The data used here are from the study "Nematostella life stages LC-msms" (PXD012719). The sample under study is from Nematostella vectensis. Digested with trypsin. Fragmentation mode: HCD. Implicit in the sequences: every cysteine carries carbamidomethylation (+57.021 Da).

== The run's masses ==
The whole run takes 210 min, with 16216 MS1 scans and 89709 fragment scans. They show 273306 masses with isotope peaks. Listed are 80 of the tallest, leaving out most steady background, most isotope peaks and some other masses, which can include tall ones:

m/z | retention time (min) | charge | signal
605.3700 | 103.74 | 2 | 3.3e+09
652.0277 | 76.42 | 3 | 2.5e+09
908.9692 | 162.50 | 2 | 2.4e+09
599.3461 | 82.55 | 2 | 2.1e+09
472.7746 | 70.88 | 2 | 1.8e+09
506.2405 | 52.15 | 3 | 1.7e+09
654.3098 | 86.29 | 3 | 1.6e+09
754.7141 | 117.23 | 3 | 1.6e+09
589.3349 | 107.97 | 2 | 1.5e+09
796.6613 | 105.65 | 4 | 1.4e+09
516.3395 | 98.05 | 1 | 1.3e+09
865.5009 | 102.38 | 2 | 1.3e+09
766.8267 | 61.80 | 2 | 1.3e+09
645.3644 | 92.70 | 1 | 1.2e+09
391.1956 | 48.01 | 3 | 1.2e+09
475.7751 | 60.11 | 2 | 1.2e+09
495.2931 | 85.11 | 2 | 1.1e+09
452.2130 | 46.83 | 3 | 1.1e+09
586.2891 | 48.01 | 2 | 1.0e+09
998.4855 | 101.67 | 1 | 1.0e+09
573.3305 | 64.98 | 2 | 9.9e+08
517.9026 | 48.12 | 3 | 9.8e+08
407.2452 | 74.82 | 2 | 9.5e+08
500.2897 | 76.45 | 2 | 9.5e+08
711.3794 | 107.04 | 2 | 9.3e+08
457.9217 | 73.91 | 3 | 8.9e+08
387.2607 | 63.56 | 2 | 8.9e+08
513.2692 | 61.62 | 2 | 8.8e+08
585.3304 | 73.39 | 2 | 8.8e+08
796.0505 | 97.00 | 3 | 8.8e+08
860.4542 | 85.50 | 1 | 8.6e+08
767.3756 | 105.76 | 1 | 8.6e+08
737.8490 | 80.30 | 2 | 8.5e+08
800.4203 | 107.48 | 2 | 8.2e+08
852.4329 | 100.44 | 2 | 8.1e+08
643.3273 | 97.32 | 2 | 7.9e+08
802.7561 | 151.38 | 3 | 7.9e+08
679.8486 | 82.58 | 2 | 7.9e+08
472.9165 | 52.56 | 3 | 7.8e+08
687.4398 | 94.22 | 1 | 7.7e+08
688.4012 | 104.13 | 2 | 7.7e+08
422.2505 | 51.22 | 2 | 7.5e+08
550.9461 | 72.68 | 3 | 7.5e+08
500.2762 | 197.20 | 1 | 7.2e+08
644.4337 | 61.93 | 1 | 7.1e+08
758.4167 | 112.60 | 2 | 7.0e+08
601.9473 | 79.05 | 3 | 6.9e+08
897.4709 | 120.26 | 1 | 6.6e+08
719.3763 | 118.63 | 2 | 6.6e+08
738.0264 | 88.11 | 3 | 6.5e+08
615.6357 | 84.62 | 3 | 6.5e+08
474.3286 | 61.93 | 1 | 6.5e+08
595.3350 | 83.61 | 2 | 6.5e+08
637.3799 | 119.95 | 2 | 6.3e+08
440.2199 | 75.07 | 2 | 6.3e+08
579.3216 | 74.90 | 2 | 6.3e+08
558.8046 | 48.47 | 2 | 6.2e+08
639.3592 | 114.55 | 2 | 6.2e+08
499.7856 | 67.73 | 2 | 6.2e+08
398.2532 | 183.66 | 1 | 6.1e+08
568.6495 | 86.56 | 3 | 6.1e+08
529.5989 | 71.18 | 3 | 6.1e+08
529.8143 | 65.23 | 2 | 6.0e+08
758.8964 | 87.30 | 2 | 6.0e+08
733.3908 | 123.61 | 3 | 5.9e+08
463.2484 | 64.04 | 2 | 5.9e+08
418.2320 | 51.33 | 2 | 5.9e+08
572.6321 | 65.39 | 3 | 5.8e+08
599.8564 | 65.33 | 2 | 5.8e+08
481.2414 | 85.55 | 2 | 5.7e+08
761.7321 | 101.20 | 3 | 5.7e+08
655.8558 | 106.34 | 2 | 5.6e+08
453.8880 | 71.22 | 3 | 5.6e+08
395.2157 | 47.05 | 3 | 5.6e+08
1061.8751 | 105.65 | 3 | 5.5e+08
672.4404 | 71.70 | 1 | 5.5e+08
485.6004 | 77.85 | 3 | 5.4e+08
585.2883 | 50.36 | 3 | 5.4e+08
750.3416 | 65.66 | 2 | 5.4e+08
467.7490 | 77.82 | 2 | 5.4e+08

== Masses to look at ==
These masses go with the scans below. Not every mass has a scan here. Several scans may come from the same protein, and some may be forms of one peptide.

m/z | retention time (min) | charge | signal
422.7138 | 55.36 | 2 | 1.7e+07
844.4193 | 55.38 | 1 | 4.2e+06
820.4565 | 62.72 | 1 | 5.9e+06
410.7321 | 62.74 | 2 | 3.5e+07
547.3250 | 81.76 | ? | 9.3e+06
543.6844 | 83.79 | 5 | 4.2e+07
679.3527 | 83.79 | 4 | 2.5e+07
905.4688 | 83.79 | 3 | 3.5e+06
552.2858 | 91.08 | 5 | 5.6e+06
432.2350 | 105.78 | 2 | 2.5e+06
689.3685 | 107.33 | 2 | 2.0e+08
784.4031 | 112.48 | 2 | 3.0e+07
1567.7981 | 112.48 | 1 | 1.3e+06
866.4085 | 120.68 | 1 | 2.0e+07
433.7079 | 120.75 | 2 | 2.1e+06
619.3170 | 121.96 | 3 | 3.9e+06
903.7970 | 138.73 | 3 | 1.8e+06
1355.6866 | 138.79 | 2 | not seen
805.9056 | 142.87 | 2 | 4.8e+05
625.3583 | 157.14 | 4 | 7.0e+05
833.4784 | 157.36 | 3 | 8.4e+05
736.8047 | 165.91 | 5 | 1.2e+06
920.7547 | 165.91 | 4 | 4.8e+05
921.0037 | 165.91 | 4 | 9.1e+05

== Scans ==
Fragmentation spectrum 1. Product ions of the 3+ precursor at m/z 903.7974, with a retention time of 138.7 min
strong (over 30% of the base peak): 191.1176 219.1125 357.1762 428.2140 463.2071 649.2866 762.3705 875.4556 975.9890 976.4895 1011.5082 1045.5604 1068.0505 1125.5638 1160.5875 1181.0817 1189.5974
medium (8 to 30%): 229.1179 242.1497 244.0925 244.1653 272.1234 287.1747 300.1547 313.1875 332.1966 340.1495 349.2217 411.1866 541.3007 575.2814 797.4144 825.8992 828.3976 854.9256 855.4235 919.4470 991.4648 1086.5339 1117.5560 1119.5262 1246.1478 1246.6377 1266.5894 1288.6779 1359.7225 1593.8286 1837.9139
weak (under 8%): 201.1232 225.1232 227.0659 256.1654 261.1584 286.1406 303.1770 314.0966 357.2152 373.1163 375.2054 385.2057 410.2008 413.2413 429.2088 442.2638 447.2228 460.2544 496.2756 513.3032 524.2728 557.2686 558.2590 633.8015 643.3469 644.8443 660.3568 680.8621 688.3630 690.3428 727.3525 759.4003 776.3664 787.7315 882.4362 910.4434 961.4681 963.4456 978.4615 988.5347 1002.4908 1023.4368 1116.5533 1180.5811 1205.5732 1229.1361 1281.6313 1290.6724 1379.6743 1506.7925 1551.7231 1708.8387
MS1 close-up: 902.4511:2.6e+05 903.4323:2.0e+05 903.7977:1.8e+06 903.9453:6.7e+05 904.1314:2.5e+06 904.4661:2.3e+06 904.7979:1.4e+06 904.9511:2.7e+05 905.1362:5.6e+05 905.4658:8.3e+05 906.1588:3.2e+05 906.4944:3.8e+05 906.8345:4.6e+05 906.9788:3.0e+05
Labelled peaks: 303.1770 is y2 +QR; 463.2071 is y3 +C; 649.2866 is y4 +W; 762.3705 is y5 +L; 875.4556 is y6 +L; 988.5347 is y7 +L; 1045.5604 is y8 +G; 1160.5875 is y9 +D; 1288.6779 is y10 +K; 644.8443 is y10^2; 1359.7225 is y11 +A; 1506.7925 is y12 +F; 1593.8286 is y13 +S; 797.4144 is y13^2; 1708.8387 is y14 +D; 854.9256 is y14^2; 919.4470 is y15^2 +E; 975.9890 is y16^2 +I; 1011.5082 is y17^2 +A; 1068.0505 is y18^2 +I; 1125.5638 is y19^2 +D; 1189.5974 is y20^2 +Q; 219.1125 is b2 +FA; 332.1966 is b3 +I; 460.2544 is b4 +Q; 575.2814 is b5 +D; 688.3630 is b6 +I; 759.4003 is b7 +A; 1116.5533 is b10 +IED; 910.4434 is y15-H2O^2; 1180.5811 is y20-H2O^2; 1181.0817 is y20-NH3^2; 557.2686 is b5-H2O; 558.2590 is b5-NH3; 191.1176 is a2; 201.1232 is internal DI-CO; 229.1179 is internal DI; 242.1497 is internal IQ; 244.0925 is internal QD; 286.1406 is internal DGL; 300.1547 is internal DIA; 313.1875 is internal AIQ; 357.1762 is internal IQD; 413.2413 is internal DIAI; 428.2140 is internal AIQD; 855.4235 is y14^2 isotope; 976.4895 is y16^2 isotope
Peptide call: FAIQDIAIEDSFAKDGLLLWCQR (near certain)

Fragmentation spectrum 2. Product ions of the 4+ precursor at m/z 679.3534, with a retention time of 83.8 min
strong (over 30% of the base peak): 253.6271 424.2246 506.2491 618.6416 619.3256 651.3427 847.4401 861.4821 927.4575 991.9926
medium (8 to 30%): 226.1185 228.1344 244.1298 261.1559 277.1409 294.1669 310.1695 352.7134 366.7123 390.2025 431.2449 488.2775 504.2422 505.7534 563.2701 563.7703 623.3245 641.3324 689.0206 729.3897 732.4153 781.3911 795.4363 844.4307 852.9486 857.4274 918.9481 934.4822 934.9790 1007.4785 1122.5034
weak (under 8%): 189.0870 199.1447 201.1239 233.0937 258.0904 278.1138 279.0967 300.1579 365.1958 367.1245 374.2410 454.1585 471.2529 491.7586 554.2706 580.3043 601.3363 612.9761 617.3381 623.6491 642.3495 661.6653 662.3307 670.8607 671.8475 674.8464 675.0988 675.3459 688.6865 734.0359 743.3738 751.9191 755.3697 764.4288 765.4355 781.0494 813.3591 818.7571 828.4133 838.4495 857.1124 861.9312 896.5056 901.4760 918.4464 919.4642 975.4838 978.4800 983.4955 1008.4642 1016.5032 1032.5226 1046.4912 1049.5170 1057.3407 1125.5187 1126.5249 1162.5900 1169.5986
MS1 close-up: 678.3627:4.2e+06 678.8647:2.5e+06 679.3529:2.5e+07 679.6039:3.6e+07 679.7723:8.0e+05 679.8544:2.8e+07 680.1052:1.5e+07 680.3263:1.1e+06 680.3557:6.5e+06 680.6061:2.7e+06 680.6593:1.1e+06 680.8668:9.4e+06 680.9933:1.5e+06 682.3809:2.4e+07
Labelled peaks: 261.1559 is y2 +NK; 374.2410 is y3 +L; 488.2775 is y4 +N; 651.3427 is y5 +Y; 764.4288 is y6 +L; 861.4821 is y7 +P; 431.2449 is y7^2; 751.9191 is y12^2; 795.4363 is y13^2 +S; 852.9486 is y14^2 +D; 934.4822 is y15^2 +Y; 623.3245 is y15^3; 991.9926 is y16^2 +D; 661.6653 is y16^3; 1162.5900 is y19^2 +DLI; 294.1669 is b2 +HR; 506.2491 is b4 +PD; 253.6271 is b4^2; 619.3256 is b5 +L; 310.1695 is b5^2; 732.4153 is b6 +I; 366.7123 is b6^2; 847.4401 is b7 +D; 424.2246 is b7^2; 505.7534 is b8^2 +Y; 1125.5187 is b9 +D; 563.2701 is b9^2; 580.3043 is b14^3; 927.4575 is b15^2 +D; 618.6416 is b15^3; 1032.5226 is b17^2 +PL; 688.6865 is b17^3; 781.0494 is b19^3 +YN; 818.7571 is b20^3 +L; 244.1298 is y2-NH3; 471.2529 is y4-NH3; 844.4307 is y14-NH3^2; 277.1409 is b2-NH3; 554.2706 is b9-H2O^2; 918.4464 is b15-H2O^2; 918.9481 is b15-NH3^2; 674.8464 is precursor-H2O^4; 675.0988 is precursor-NH3^4; 201.1239 is internal SL; 228.1344 is internal NL; 278.1138 is internal YN; 279.0967 is internal DY; 601.3363 is internal PLYNL; 563.7703 is b9^2 isotope; 675.3459 is precursor-NH3^4 isotope; 934.9790 is y15^2 isotope; 1126.5249 is b9 isotope
Peptide call: HRPDLIDYDSLRKEDPLYNLNK (near certain)

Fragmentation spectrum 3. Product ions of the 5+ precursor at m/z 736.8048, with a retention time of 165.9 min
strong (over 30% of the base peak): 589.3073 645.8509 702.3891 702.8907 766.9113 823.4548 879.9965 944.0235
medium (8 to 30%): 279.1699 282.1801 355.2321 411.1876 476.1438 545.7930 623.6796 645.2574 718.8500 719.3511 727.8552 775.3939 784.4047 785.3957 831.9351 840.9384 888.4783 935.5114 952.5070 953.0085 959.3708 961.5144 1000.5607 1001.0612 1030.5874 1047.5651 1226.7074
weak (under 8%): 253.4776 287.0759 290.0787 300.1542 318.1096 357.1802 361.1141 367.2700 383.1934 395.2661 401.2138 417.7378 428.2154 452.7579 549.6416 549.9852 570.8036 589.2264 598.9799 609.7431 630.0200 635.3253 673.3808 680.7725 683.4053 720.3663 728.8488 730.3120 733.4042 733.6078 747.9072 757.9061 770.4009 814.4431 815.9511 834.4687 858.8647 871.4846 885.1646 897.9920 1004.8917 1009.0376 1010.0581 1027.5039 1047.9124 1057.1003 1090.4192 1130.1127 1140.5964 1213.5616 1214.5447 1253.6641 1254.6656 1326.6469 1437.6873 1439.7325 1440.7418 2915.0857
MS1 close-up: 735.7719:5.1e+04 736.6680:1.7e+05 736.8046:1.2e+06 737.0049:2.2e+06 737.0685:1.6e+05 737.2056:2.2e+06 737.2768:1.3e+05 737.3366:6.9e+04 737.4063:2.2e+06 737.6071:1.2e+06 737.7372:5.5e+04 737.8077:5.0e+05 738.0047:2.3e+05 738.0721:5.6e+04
Labelled peaks: 401.2138 is y3 +PER; 635.3253 is y5 +PH; 452.7579 is y7^2 +RL; 545.7930 is y9^2 +GE; 589.3073 is y10^2 +S; 645.8509 is y11^2 +I; 702.3891 is y12^2 +I; 766.9113 is y13^2 +E; 823.4548 is y14^2 +L; 879.9965 is y15^2 +L; 944.0235 is y16^2 +Q; 1000.5607 is y17^2 +L; 1057.1003 is y18^2 +L; 885.1646 is y23^3; 428.2154 is b4; 1027.5039 is b9; 727.8552 is b13^2; 784.4047 is b14^2 +L; 840.9384 is b15^2 +L; 961.5144 is b17^2 +LQ; 757.9061 is y13-H2O^2; 814.4431 is y14-H2O^2; 871.4846 is y15-NH3^2; 935.5114 is y16-NH3^2; 411.1876 is b4-NH3; 1437.6873 is b13-NH3; 718.8500 is b13-H2O^2; 719.3511 is b13-NH3^2; 775.3939 is b14-H2O^2; 831.9351 is b15-H2O^2; 888.4783 is b16-H2O^2; 952.5070 is b17-H2O^2; 953.0085 is b17-NH3^2; 1009.0376 is b18-H2O^2; 1130.1127 is b20-H2O^2; 733.4042 is precursor-NH3^5; 300.1542 is internal IGE; 355.2321 is internal LLQ; 702.8907 is y12^2 isotope; 733.6078 is precursor-NH3^5 isotope; 1001.0612 is y17^2 isotope
Peptide call: QIGEIEEDLRDGVLLLQLLEIISGERLPHPER (near certain)

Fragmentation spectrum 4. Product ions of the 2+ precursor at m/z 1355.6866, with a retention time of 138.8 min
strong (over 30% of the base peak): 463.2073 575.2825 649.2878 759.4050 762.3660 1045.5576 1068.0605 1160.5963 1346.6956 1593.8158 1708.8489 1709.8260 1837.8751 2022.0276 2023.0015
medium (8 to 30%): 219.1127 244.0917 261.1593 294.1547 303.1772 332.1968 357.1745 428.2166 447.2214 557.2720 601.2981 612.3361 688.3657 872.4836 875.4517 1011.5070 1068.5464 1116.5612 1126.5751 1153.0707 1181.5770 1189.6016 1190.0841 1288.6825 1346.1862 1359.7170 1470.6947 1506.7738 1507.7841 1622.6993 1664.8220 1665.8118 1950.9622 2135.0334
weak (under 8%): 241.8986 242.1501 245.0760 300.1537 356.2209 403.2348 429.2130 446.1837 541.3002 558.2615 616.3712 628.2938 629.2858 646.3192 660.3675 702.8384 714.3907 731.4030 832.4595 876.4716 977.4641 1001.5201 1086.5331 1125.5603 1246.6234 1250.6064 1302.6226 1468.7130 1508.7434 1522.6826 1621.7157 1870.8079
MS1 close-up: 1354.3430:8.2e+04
Labelled peaks: 303.1772 is y2 +QR; 463.2073 is y3 +C; 649.2878 is y4 +W; 762.3660 is y5 +L; 875.4517 is y6 +L; 1045.5576 is y8 +GL; 1160.5963 is y9 +D; 1288.6825 is y10 +K; 1359.7170 is y11 +A; 1506.7738 is y12 +F; 1593.8158 is y13 +S; 1708.8489 is y14 +D; 1837.8751 is y15 +E; 1950.9622 is y16 +I; 2022.0276 is y17 +A; 1011.5070 is y17^2; 1068.0605 is y18^2 +I; 1125.5603 is y19^2 +D; 1189.6016 is y20^2 +Q; 219.1127 is b2 +FA; 332.1968 is b3 +I; 575.2825 is b5 +QD; 688.3657 is b6 +I; 759.4050 is b7 +A; 872.4836 is b8 +I; 1001.5201 is b9 +E; 1116.5612 is b10 +D; 1664.8220 is b15; 446.1837 is y3-NH3; 557.2720 is b5-H2O; 558.2615 is b5-NH3; 660.3675 is a6; 731.4030 is a7; 1346.1862 is precursor-H2O^2; 1346.6956 is precursor-NH3^2; 242.1501 is internal IQ; 244.0917 is internal QD; 245.0760 is internal ED; 300.1537 is internal DIA; 357.1745 is internal IQD; 428.2166 is internal AIQD; 1507.7841 is y12 isotope; 1665.8118 is b15 isotope
Peptide call: FAIQDIAIEDSFAKDGLLLWCQR via the M+1 peak (near certain)

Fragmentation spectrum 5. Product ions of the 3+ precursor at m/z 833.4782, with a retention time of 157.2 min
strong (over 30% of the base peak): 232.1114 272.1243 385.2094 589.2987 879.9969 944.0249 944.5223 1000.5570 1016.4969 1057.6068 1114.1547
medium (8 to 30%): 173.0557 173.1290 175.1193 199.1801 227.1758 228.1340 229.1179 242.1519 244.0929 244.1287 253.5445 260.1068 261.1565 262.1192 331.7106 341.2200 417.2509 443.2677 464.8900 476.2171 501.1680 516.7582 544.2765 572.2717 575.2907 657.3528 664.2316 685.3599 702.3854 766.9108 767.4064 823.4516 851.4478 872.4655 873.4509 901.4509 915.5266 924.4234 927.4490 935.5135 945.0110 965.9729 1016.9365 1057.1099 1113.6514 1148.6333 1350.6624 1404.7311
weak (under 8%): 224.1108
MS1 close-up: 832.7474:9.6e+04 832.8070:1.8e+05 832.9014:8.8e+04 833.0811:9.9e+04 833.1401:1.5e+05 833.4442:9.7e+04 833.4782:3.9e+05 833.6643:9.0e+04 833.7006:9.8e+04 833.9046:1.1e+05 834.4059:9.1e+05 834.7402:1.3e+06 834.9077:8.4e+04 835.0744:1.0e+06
Labelled peaks: 175.1193 is y1 +R; 702.3854 is y12^2; 766.9108 is y13^2 +E; 823.4516 is y14^2 +L; 879.9969 is y15^2 +L; 944.0249 is y16^2 +Q; 1000.5570 is y17^2 +L; 1057.1099 is y18^2 +L; 1113.6514 is y19^2 +L; 173.0557 is b2 +DG; 272.1243 is b3 +V; 385.2094 is b4 +L; 935.5135 is y16-NH3^2; 244.1287 is a3; 767.4064 is y13^2 isotope; 944.5223 is y16^2 isotope; 1057.6068 is y18^2 isotope; 1114.1547 is y19^2 isotope
Peptide call: DGVLLLQLLEIISGERLPHPER via the M+1 peak (near certain)

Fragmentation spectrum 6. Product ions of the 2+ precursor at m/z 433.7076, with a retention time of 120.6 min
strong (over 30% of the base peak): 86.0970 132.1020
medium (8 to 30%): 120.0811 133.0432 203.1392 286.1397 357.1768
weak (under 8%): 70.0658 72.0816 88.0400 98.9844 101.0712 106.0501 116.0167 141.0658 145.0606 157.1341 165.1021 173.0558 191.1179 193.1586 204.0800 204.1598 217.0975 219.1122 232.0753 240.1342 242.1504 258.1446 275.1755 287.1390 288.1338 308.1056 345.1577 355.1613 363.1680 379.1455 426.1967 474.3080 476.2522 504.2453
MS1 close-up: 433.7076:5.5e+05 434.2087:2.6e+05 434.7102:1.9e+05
Labelled peaks: 132.1020 is y1 +L; 203.1392 is y2 +A; 363.1680 is y3 +C; 173.0558 is b2 +DG; 286.1397 is b3 +L; 357.1768 is b4 +A; 504.2453 is b5 +F; 345.1577 is y3-H2O; 88.0400 is a1; 145.0606 is a2; 258.1446 is a3; 476.2522 is a5; 191.1179 is internal AF-CO; 204.0800 is internal CA-CO; 219.1122 is internal AF; 232.0753 is internal CA; 242.1504 is internal GLA; 308.1056 is internal FC; 379.1455 is internal AFC; 86.0970 is immonium L/I; 120.0811 is immonium F; 133.0432 is immonium C(cam)
Peptide call: DGLAFCAL (near certain)

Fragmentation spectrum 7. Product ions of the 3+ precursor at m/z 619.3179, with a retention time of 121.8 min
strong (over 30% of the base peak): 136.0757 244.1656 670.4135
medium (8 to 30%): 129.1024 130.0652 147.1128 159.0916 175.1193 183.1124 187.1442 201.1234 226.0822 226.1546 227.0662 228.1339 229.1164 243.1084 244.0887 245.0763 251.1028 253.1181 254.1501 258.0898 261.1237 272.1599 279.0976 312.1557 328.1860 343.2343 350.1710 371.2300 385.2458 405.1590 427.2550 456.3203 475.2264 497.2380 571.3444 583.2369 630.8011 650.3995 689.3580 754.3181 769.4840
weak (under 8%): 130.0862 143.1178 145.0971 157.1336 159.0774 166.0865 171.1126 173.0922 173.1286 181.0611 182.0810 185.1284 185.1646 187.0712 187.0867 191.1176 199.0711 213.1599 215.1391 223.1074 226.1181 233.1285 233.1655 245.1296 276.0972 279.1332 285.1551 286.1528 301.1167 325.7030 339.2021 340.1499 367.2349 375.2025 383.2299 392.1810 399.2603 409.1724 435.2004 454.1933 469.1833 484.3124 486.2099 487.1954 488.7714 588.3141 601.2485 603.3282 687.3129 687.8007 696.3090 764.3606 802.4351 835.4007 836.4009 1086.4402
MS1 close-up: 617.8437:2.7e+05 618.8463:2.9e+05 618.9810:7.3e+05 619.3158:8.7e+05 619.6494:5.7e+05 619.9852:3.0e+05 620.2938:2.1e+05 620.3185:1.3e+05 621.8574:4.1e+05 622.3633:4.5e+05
Labelled peaks: 147.1128 is y1 +K; 244.1656 is y2 +P; 343.2343 is y3 +V; 456.3203 is y4 +L; 571.3444 is y5 +D; 670.4135 is y6 +V; 769.4840 is y7 +V; 385.2458 is y7^2; 245.0763 is b2 +ED; 601.2485 is b5 +INE; 1086.4402 is b9; 129.1024 is y1-H2O; 130.0862 is y1-NH3; 226.1546 is y2-H2O; 227.0662 is b2-H2O; 340.1499 is b3-H2O; 454.1933 is b4-H2O; 583.2369 is b5-H2O; 301.1167 is internal NEG; 328.1860 is internal VDL; 427.2550 is internal VVDL; 486.2099 is internal GWNQ; 487.1954 is internal NEGW; 159.0916 is immonium W
Peptide call: EDINEGWNQVVDLVPK via the M+1 peak (very likely)

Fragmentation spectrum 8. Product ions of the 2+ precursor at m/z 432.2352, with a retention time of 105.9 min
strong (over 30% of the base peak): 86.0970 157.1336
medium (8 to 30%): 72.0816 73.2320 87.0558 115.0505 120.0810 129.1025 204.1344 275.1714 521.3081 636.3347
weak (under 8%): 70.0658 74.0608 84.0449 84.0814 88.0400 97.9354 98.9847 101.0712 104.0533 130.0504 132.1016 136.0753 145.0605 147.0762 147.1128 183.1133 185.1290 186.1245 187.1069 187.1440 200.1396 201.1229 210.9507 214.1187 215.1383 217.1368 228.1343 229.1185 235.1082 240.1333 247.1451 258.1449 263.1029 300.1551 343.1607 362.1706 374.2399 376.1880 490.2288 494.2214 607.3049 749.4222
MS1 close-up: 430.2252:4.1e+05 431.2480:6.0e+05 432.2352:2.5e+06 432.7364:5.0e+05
Labelled peaks: 147.1128 is y1 +K; 204.1344 is y2 +G; 275.1714 is y3 +A; 374.2399 is y4 +V; 521.3081 is y5 +F; 636.3347 is y6 +D; 749.4222 is y7 +L; 115.0505 is b1 +[Carbamyl]-A; 228.1343 is b2 +L; 343.1607 is b3 +D; 490.2288 is b4 +F; 129.1025 is y1-H2O; 186.1245 is y2-H2O; 187.1069 is y2-NH3; 258.1449 is y3-NH3; 87.0558 is a1; 200.1396 is a2; 201.1229 is internal LD-CO; 229.1185 is internal LD; 235.1082 is internal DF-CO; 247.1451 is internal FV; 263.1029 is internal DF; 362.1706 is internal DFV; 376.1880 is internal LDF; 72.0816 is immonium V; 84.0814 is immonium K-NH3; 86.0970 is immonium L/I; 88.0400 is immonium D; 120.0810 is immonium F
Peptide call: [Carbamyl]-ALDFVAGK (very likely)

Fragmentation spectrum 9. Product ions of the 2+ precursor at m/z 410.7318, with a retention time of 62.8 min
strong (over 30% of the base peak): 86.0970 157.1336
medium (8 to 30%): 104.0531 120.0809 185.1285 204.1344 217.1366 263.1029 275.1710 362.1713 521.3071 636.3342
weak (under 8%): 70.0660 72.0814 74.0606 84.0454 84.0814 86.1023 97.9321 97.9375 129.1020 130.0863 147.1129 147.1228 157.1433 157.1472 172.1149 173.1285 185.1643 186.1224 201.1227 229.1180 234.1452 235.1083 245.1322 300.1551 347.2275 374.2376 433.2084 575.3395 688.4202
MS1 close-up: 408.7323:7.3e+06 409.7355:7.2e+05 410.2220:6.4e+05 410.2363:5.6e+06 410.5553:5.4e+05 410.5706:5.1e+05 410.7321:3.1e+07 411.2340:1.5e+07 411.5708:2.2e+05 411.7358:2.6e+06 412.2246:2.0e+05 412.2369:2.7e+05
Against scan 8, the neutral mass is about 43.01 Da lighter. Shared peaks include that scan's y1, y2, y3, y4, y5 and y6. Moved by the same mass: that scan's b2 to 185.1285, b3 to 300.1551.
Labelled peaks: 147.1129 is y1 +K; 204.1344 is y2 +G; 275.1710 is y3 +A; 374.2376 is y4 +V; 521.3071 is y5 +F; 636.3342 is y6 +D; 185.1285 is b2 +AL; 300.1551 is b3 +D; 129.1020 is y1-H2O; 130.0863 is y1-NH3; 186.1224 is y2-H2O; 157.1336 is a2; 201.1227 is internal LD-CO; 229.1180 is internal LD; 235.1083 is internal DF-CO; 263.1029 is internal DF; 362.1713 is internal DFV; 433.2084 is internal DFVA; 72.0814 is immonium V; 84.0814 is immonium K-NH3; 86.0970 is immonium L/I; 120.0809 is immonium F
Peptide call: ALDFVAGK (near certain)

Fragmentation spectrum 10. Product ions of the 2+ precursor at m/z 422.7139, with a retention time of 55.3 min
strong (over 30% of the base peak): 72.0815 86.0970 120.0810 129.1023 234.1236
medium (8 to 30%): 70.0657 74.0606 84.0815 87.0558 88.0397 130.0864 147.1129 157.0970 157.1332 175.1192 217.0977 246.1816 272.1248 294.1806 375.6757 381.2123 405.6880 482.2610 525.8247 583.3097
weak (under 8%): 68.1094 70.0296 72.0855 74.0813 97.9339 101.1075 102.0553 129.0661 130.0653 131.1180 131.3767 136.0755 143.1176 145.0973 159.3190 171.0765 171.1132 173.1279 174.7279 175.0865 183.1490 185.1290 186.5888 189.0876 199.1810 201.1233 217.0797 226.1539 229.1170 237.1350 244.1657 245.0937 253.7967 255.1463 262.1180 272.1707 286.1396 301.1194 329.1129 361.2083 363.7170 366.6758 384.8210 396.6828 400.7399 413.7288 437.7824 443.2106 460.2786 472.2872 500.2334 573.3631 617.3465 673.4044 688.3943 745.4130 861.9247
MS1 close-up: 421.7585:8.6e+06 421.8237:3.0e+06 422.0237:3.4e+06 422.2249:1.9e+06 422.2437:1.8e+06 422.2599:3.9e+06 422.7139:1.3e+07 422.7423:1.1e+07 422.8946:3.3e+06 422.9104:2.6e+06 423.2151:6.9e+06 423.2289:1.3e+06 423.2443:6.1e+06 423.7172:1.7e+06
Labelled peaks: 147.1129 is y1 +K; 294.1806 is y2 +F; 381.2123 is y3 +S; 482.2610 is y4 +T; 583.3097 is y5 +T; 262.1180 is b2 +NF; 129.1023 is y1-H2O; 130.0864 is y1-NH3; 245.0937 is b2-NH3; 87.0558 is a1; 234.1236 is a2; 74.0606 is immonium T; 84.0815 is immonium K-NH3; 101.1075 is immonium K; 120.0810 is immonium F
Peptide call: NFTTSFK (very likely)
Further peaks fit a co-eluting peptide: VGDIVDVK, charge 2, m/z 422.74; its peaks: 157.0970 is b2; 246.1816 is y2; 272.1248 is b3; 361.2083 is y3; 460.2786 is y4; 573.3631 is y5; 745.4130 is y7

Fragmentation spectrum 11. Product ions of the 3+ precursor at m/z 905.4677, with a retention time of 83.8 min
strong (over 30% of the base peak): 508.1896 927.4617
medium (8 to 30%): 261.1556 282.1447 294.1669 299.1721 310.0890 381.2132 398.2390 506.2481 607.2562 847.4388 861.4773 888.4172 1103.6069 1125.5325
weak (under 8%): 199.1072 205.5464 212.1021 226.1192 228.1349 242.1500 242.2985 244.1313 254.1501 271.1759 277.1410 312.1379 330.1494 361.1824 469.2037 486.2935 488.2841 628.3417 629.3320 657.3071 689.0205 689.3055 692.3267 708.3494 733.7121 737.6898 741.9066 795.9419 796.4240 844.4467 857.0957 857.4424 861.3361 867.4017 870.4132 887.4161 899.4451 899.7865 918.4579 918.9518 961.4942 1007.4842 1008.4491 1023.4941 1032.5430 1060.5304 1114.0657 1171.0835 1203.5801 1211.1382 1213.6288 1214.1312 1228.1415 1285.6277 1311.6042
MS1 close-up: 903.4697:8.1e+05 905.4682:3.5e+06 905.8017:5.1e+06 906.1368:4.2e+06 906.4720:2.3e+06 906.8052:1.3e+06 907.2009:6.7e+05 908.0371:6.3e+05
The same neutral mass as scan 2, at another charge and at about the same time. Shared peaks include that scan's b4, b7, b9, b15^2, b17^2, y2, y4 and y7.
Labelled peaks: 261.1556 is y2 +NK; 488.2841 is y4 +NL; 861.4773 is y7 +PLY; 294.1669 is b2 +HR; 506.2481 is b4 +PD; 847.4388 is b7 +LID; 1125.5325 is b9 +YD; 927.4617 is b15^2; 1032.5430 is b17^2 +PL; 1114.0657 is b18^2 +Y; 1171.0835 is b19^2 +N; 244.1313 is y2-NH3; 844.4467 is y7-NH3; 277.1410 is b2-NH3; 796.4240 is b13-H2O^2; 918.4579 is b15-H2O^2; 918.9518 is b15-NH3^2; 899.7865 is precursor-NH3^3
Peptide call: HRPDLIDYDSLRKEDPLYNLNK (very likely)

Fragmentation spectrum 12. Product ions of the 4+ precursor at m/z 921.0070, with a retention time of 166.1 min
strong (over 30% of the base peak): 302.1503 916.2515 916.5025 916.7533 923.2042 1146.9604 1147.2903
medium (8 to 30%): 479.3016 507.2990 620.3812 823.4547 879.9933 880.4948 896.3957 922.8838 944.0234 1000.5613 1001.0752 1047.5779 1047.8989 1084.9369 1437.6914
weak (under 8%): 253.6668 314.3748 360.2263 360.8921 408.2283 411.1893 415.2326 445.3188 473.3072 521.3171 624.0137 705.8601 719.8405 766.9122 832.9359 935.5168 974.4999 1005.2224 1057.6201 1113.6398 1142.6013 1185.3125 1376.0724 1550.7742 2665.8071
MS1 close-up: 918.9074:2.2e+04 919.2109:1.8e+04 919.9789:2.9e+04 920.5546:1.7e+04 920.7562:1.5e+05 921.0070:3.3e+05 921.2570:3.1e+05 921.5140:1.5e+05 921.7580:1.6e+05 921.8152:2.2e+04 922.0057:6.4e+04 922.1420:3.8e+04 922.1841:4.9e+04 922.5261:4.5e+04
Labelled peaks: 766.9122 is y13^2; 823.4547 is y14^2 +L; 879.9933 is y15^2 +L; 944.0234 is y16^2 +Q; 1000.5613 is y17^2 +L; 1113.6398 is y19^2 +LL; 922.8838 is y24^3; 1084.9369 is y28^3; 1146.9604 is y30^3 +GE; 935.5168 is y16-NH3^2; 411.1893 is b4-NH3; 896.3957 is b8-H2O; 1437.6914 is b13-NH3; 1550.7742 is b14-NH3; 916.2515 is precursor-H2O^4; 916.5025 is precursor-NH3^4; 880.4948 is y15^2 isotope; 916.7533 is precursor-NH3^4 isotope; 1147.2903 is y30^3 isotope
Peptide call: QIGEIEEDLRDGVLLLQLLEIISGERLPHPER via the M+1 peak (very likely)

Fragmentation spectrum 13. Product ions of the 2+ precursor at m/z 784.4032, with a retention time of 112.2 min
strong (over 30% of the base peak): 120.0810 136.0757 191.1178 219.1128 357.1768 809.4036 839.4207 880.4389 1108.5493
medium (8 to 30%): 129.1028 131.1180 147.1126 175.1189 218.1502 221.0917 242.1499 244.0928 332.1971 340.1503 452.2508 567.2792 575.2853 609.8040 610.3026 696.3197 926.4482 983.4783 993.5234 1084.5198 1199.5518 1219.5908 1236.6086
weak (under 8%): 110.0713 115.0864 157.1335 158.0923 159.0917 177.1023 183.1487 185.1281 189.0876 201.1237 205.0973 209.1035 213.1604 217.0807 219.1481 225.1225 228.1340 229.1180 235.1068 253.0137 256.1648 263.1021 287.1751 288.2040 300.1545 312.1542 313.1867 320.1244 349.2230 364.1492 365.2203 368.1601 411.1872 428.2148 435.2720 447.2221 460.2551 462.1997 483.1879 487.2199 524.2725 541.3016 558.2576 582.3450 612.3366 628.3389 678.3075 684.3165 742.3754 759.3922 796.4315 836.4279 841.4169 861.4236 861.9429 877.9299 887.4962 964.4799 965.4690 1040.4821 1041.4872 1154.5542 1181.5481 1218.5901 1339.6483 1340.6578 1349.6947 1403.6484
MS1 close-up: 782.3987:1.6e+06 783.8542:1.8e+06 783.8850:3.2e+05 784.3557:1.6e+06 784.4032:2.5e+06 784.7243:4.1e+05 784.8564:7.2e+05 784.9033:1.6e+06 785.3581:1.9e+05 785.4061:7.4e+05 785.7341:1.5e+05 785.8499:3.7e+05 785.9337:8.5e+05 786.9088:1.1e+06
Against scan 1, this peptide measures about 1141.58 Da lighter. The peaks in common include scan 1's b2, b3, b4 and b5. Moved by the same mass: that scan's y11 to 218.1502 (y2 here), y12 to 365.2203 (y3 here), y13 to 452.2508 (y4 here).
Labelled peaks: 147.1126 is y1 +K; 218.1502 is y2 +A; 365.2203 is y3 +F; 452.2508 is y4 +S; 567.2792 is y5 +D; 696.3197 is y6 +E; 809.4036 is y7 +I; 880.4389 is y8 +A; 993.5234 is y9 +I; 1108.5493 is y10 +D; 1236.6086 is y11 +Q; 1349.6947 is y12 +I; 219.1128 is b2 +FA; 332.1971 is b3 +I; 460.2551 is b4 +Q; 575.2853 is b5 +D; 129.1028 is y1-H2O; 201.1237 is y2-NH3; 678.3075 is y6-H2O; 1218.5901 is y11-H2O; 1219.5908 is y11-NH3; 609.8040 is y11-H2O^2; 558.2576 is b5-NH3; 742.3754 is b7-NH3; 191.1178 is a2; 157.1335 is internal AI-CO; 185.1281 is internal AI; 229.1180 is internal DI; 235.1068 is internal SF; 242.1499 is internal IQ; 244.0928 is internal QD; 300.1545 is internal DIA; 313.1867 is internal AIQ; 357.1768 is internal IQD; 428.2148 is internal AIQD; 120.0810 is immonium F; 610.3026 is y11-H2O^2 isotope
Peptide call: FAIQDIAIEDSFAK (near certain)
Further peaks fit a co-eluting peptide: YGFDTGSPCFFLR, charge 2, m/z 783.85; its peaks: 175.1189 is y1; 221.0917 is b2; 288.2040 is y2; 368.1601 is b3; 435.2720 is y3; 483.1879 is b4; 839.4207 is y6; 983.4783 is y8; 1084.5198 is y9; 1199.5518 is y10; 1403.6484 is y12

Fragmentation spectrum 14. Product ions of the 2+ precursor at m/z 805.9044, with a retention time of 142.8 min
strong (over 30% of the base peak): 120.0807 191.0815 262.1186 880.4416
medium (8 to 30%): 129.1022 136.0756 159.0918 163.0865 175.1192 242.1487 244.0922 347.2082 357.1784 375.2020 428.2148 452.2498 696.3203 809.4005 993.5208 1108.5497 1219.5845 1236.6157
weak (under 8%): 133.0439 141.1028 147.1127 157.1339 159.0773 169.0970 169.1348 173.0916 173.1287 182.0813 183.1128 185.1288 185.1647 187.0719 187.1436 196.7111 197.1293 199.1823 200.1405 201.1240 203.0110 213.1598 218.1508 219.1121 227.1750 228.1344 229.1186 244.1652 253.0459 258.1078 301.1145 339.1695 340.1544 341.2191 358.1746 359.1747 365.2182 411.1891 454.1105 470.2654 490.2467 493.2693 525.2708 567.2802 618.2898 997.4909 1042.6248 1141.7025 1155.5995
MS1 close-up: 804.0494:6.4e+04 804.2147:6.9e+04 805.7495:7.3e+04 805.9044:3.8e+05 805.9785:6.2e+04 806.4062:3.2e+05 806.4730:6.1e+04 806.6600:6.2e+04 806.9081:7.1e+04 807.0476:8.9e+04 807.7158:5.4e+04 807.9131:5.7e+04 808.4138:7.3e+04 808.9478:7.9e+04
Compared with scan 13, this peptide measures about 43.00 Da heavier. The peaks in common include that scan's y4, y5, y6, y7, y8, y9, y10 and y11. Shifted by that mass: that scan's b2 to 262.1186, b3 to 375.2020, b5 to 618.2898.
Labelled peaks: 147.1127 is y1 +K; 218.1508 is y2 +A; 365.2182 is y3 +F; 452.2498 is y4 +S; 567.2802 is y5 +D; 696.3203 is y6 +E; 809.4005 is y7 +I; 880.4416 is y8 +A; 993.5208 is y9 +I; 1108.5497 is y10 +D; 1236.6157 is y11 +Q; 191.0815 is b1 +[Carbamyl]-F; 262.1186 is b2 +A; 375.2020 is b3 +I; 618.2898 is b5 +QD; 129.1022 is y1-H2O; 200.1405 is y2-H2O; 201.1240 is y2-NH3; 1219.5845 is y11-NH3; 163.0865 is a1; 347.2082 is a3; 157.1339 is internal AI-CO; 185.1288 is internal AI; 219.1121 is internal FA; 229.1186 is internal DI; 242.1487 is internal IQ; 244.0922 is internal QD; 357.1784 is internal IQD; 428.2148 is internal AIQD; 120.0807 is immonium F
Peptide call: [Carbamyl]-FAIQDIAIEDSFAK (very likely)

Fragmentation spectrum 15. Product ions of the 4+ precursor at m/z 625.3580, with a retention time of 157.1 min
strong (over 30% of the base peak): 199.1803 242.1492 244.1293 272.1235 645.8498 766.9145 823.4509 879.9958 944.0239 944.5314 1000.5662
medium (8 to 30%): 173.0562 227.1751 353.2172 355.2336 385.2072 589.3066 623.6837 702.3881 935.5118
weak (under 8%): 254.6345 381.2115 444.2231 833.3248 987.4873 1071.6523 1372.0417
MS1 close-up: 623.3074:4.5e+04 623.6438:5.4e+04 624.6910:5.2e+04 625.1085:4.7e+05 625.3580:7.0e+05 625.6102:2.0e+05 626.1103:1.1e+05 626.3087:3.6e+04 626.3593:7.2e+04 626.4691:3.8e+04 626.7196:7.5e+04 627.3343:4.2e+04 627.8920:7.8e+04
Labelled peaks: 589.3066 is y10^2; 645.8498 is y11^2 +I; 702.3881 is y12^2 +I; 766.9145 is y13^2 +E; 823.4509 is y14^2 +L; 879.9958 is y15^2 +L; 944.0239 is y16^2 +Q; 1000.5662 is y17^2 +L; 173.0562 is b2 +DG; 272.1235 is b3 +V; 385.2072 is b4 +L; 935.5118 is y16-NH3^2; 244.1293 is a3; 199.1803 is internal LL-CO; 227.1751 is internal LL; 242.1492 is internal LQ; 355.2336 is internal LLQ; 944.5314 is y16^2 isotope
Peptide call: DGVLLLQLLEIISGERLPHPER via the M+1 peak (near certain)

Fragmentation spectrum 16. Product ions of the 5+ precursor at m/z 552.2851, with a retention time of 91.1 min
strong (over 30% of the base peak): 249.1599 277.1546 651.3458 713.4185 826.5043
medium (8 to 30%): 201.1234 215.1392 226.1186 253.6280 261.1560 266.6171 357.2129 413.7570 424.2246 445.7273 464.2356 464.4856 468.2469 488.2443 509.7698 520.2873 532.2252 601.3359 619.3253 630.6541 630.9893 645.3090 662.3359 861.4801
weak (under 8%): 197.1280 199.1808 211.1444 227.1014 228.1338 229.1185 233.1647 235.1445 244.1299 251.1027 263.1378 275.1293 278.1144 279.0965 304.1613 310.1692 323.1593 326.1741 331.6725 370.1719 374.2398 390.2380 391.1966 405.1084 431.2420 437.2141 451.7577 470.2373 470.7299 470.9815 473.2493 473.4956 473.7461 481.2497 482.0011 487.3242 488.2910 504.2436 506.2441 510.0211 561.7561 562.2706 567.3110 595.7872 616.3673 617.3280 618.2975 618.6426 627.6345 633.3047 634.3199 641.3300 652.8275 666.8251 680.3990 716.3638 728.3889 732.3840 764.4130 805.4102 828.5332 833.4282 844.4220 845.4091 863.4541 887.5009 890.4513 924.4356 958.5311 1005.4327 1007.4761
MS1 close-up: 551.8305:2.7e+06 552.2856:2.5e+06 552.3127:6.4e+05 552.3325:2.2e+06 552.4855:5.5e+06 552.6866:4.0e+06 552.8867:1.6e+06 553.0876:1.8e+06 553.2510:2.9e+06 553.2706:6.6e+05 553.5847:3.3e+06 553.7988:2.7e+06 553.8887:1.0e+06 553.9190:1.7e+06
Labelled peaks: 261.1560 is y2 +NK; 374.2398 is y3 +L; 651.3458 is y5 +YN; 326.1741 is y5^2; 861.4801 is y7 +PL; 431.2420 is y7^2; 617.3280 is y10^2 +KED; 275.1293 is b4^2; 662.3359 is b5 +L; 331.6725 is b5^2; 890.4513 is b7 +ID; 445.7273 is b7^2; 244.1299 is y2-NH3; 357.2129 is y3-NH3; 634.3199 is y5-NH3; 532.2252 is b4-NH3; 266.6171 is b4-NH3^2; 645.3090 is b5-NH3; 323.1593 is b5-NH3^2; 437.2141 is b7-NH3^2; 391.1966 is internal LYN; 601.3359 is internal PLYNL
Peptide call: [Carbamyl]-HRPDLIDYDSLRKEDPLYNLNK (long shot)

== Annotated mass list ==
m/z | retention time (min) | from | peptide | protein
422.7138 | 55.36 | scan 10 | NFTTSFK | Alpha actinin (A7S4X0)
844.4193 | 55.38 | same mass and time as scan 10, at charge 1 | NFTTSFK | Alpha actinin (A7S4X0)
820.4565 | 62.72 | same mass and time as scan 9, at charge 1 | ALDFVAGK | Alpha actinin (A7S4X0)
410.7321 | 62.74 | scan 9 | ALDFVAGK | Alpha actinin (A7S4X0)
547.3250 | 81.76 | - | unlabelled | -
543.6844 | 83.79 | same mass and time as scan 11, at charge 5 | HRPDLIDYDSLRKEDPLYNLNK | Alpha actinin (A7S4X0)
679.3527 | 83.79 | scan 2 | HRPDLIDYDSLRKEDPLYNLNK | Alpha actinin (A7S4X0)
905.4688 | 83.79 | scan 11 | HRPDLIDYDSLRKEDPLYNLNK | Alpha actinin (A7S4X0)
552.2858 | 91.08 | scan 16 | [Carbamyl]-HRPDLIDYDSLRKEDPLYNLNK (only a guess) | Alpha actinin (A7S4X0), if the peptide is right
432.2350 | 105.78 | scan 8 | [Carbamyl]-ALDFVAGK | Alpha actinin (A7S4X0)
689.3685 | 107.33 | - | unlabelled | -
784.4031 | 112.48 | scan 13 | FAIQDIAIEDSFAK | Alpha actinin (A7S4X0)
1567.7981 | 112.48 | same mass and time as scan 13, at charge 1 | FAIQDIAIEDSFAK | Alpha actinin (A7S4X0)
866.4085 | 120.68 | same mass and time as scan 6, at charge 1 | DGLAFCAL | Alpha actinin (A7S4X0)
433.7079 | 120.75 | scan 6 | DGLAFCAL | Alpha actinin (A7S4X0)
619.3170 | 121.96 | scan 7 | EDINEGWNQVVDLVPK via the M+1 peak | a variant or close relative of Alpha actinin (A7S4X0)
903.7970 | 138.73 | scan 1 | FAIQDIAIEDSFAKDGLLLWCQR | Alpha actinin (A7S4X0)
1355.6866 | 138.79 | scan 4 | FAIQDIAIEDSFAKDGLLLWCQR via the M+1 peak | Alpha actinin (A7S4X0)
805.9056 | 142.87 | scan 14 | [Carbamyl]-FAIQDIAIEDSFAK | Alpha actinin (A7S4X0)
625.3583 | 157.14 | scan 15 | DGVLLLQLLEIISGERLPHPER via the M+1 peak | Alpha actinin (A7S4X0)
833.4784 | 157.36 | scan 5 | DGVLLLQLLEIISGERLPHPER via the M+1 peak | Alpha actinin (A7S4X0)
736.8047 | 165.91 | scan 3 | QIGEIEEDLRDGVLLLQLLEIISGERLPHPER | Alpha actinin (A7S4X0)
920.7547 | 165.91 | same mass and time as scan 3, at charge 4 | QIGEIEEDLRDGVLLLQLLEIISGERLPHPER | Alpha actinin (A7S4X0)
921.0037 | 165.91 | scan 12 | QIGEIEEDLRDGVLLLQLLEIISGERLPHPER via the M+1 peak | Alpha actinin (A7S4X0)

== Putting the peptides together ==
- Scans 1, 2, 3, 4, 5, 6, 7, 8, 9, 10, 11, 12, 13, 14 and 15: 9 peptides of Alpha actinin (NEMVEDRAFT_v1g206855, A7S4X0) or of its close relatives. Scan 16 may belong here too.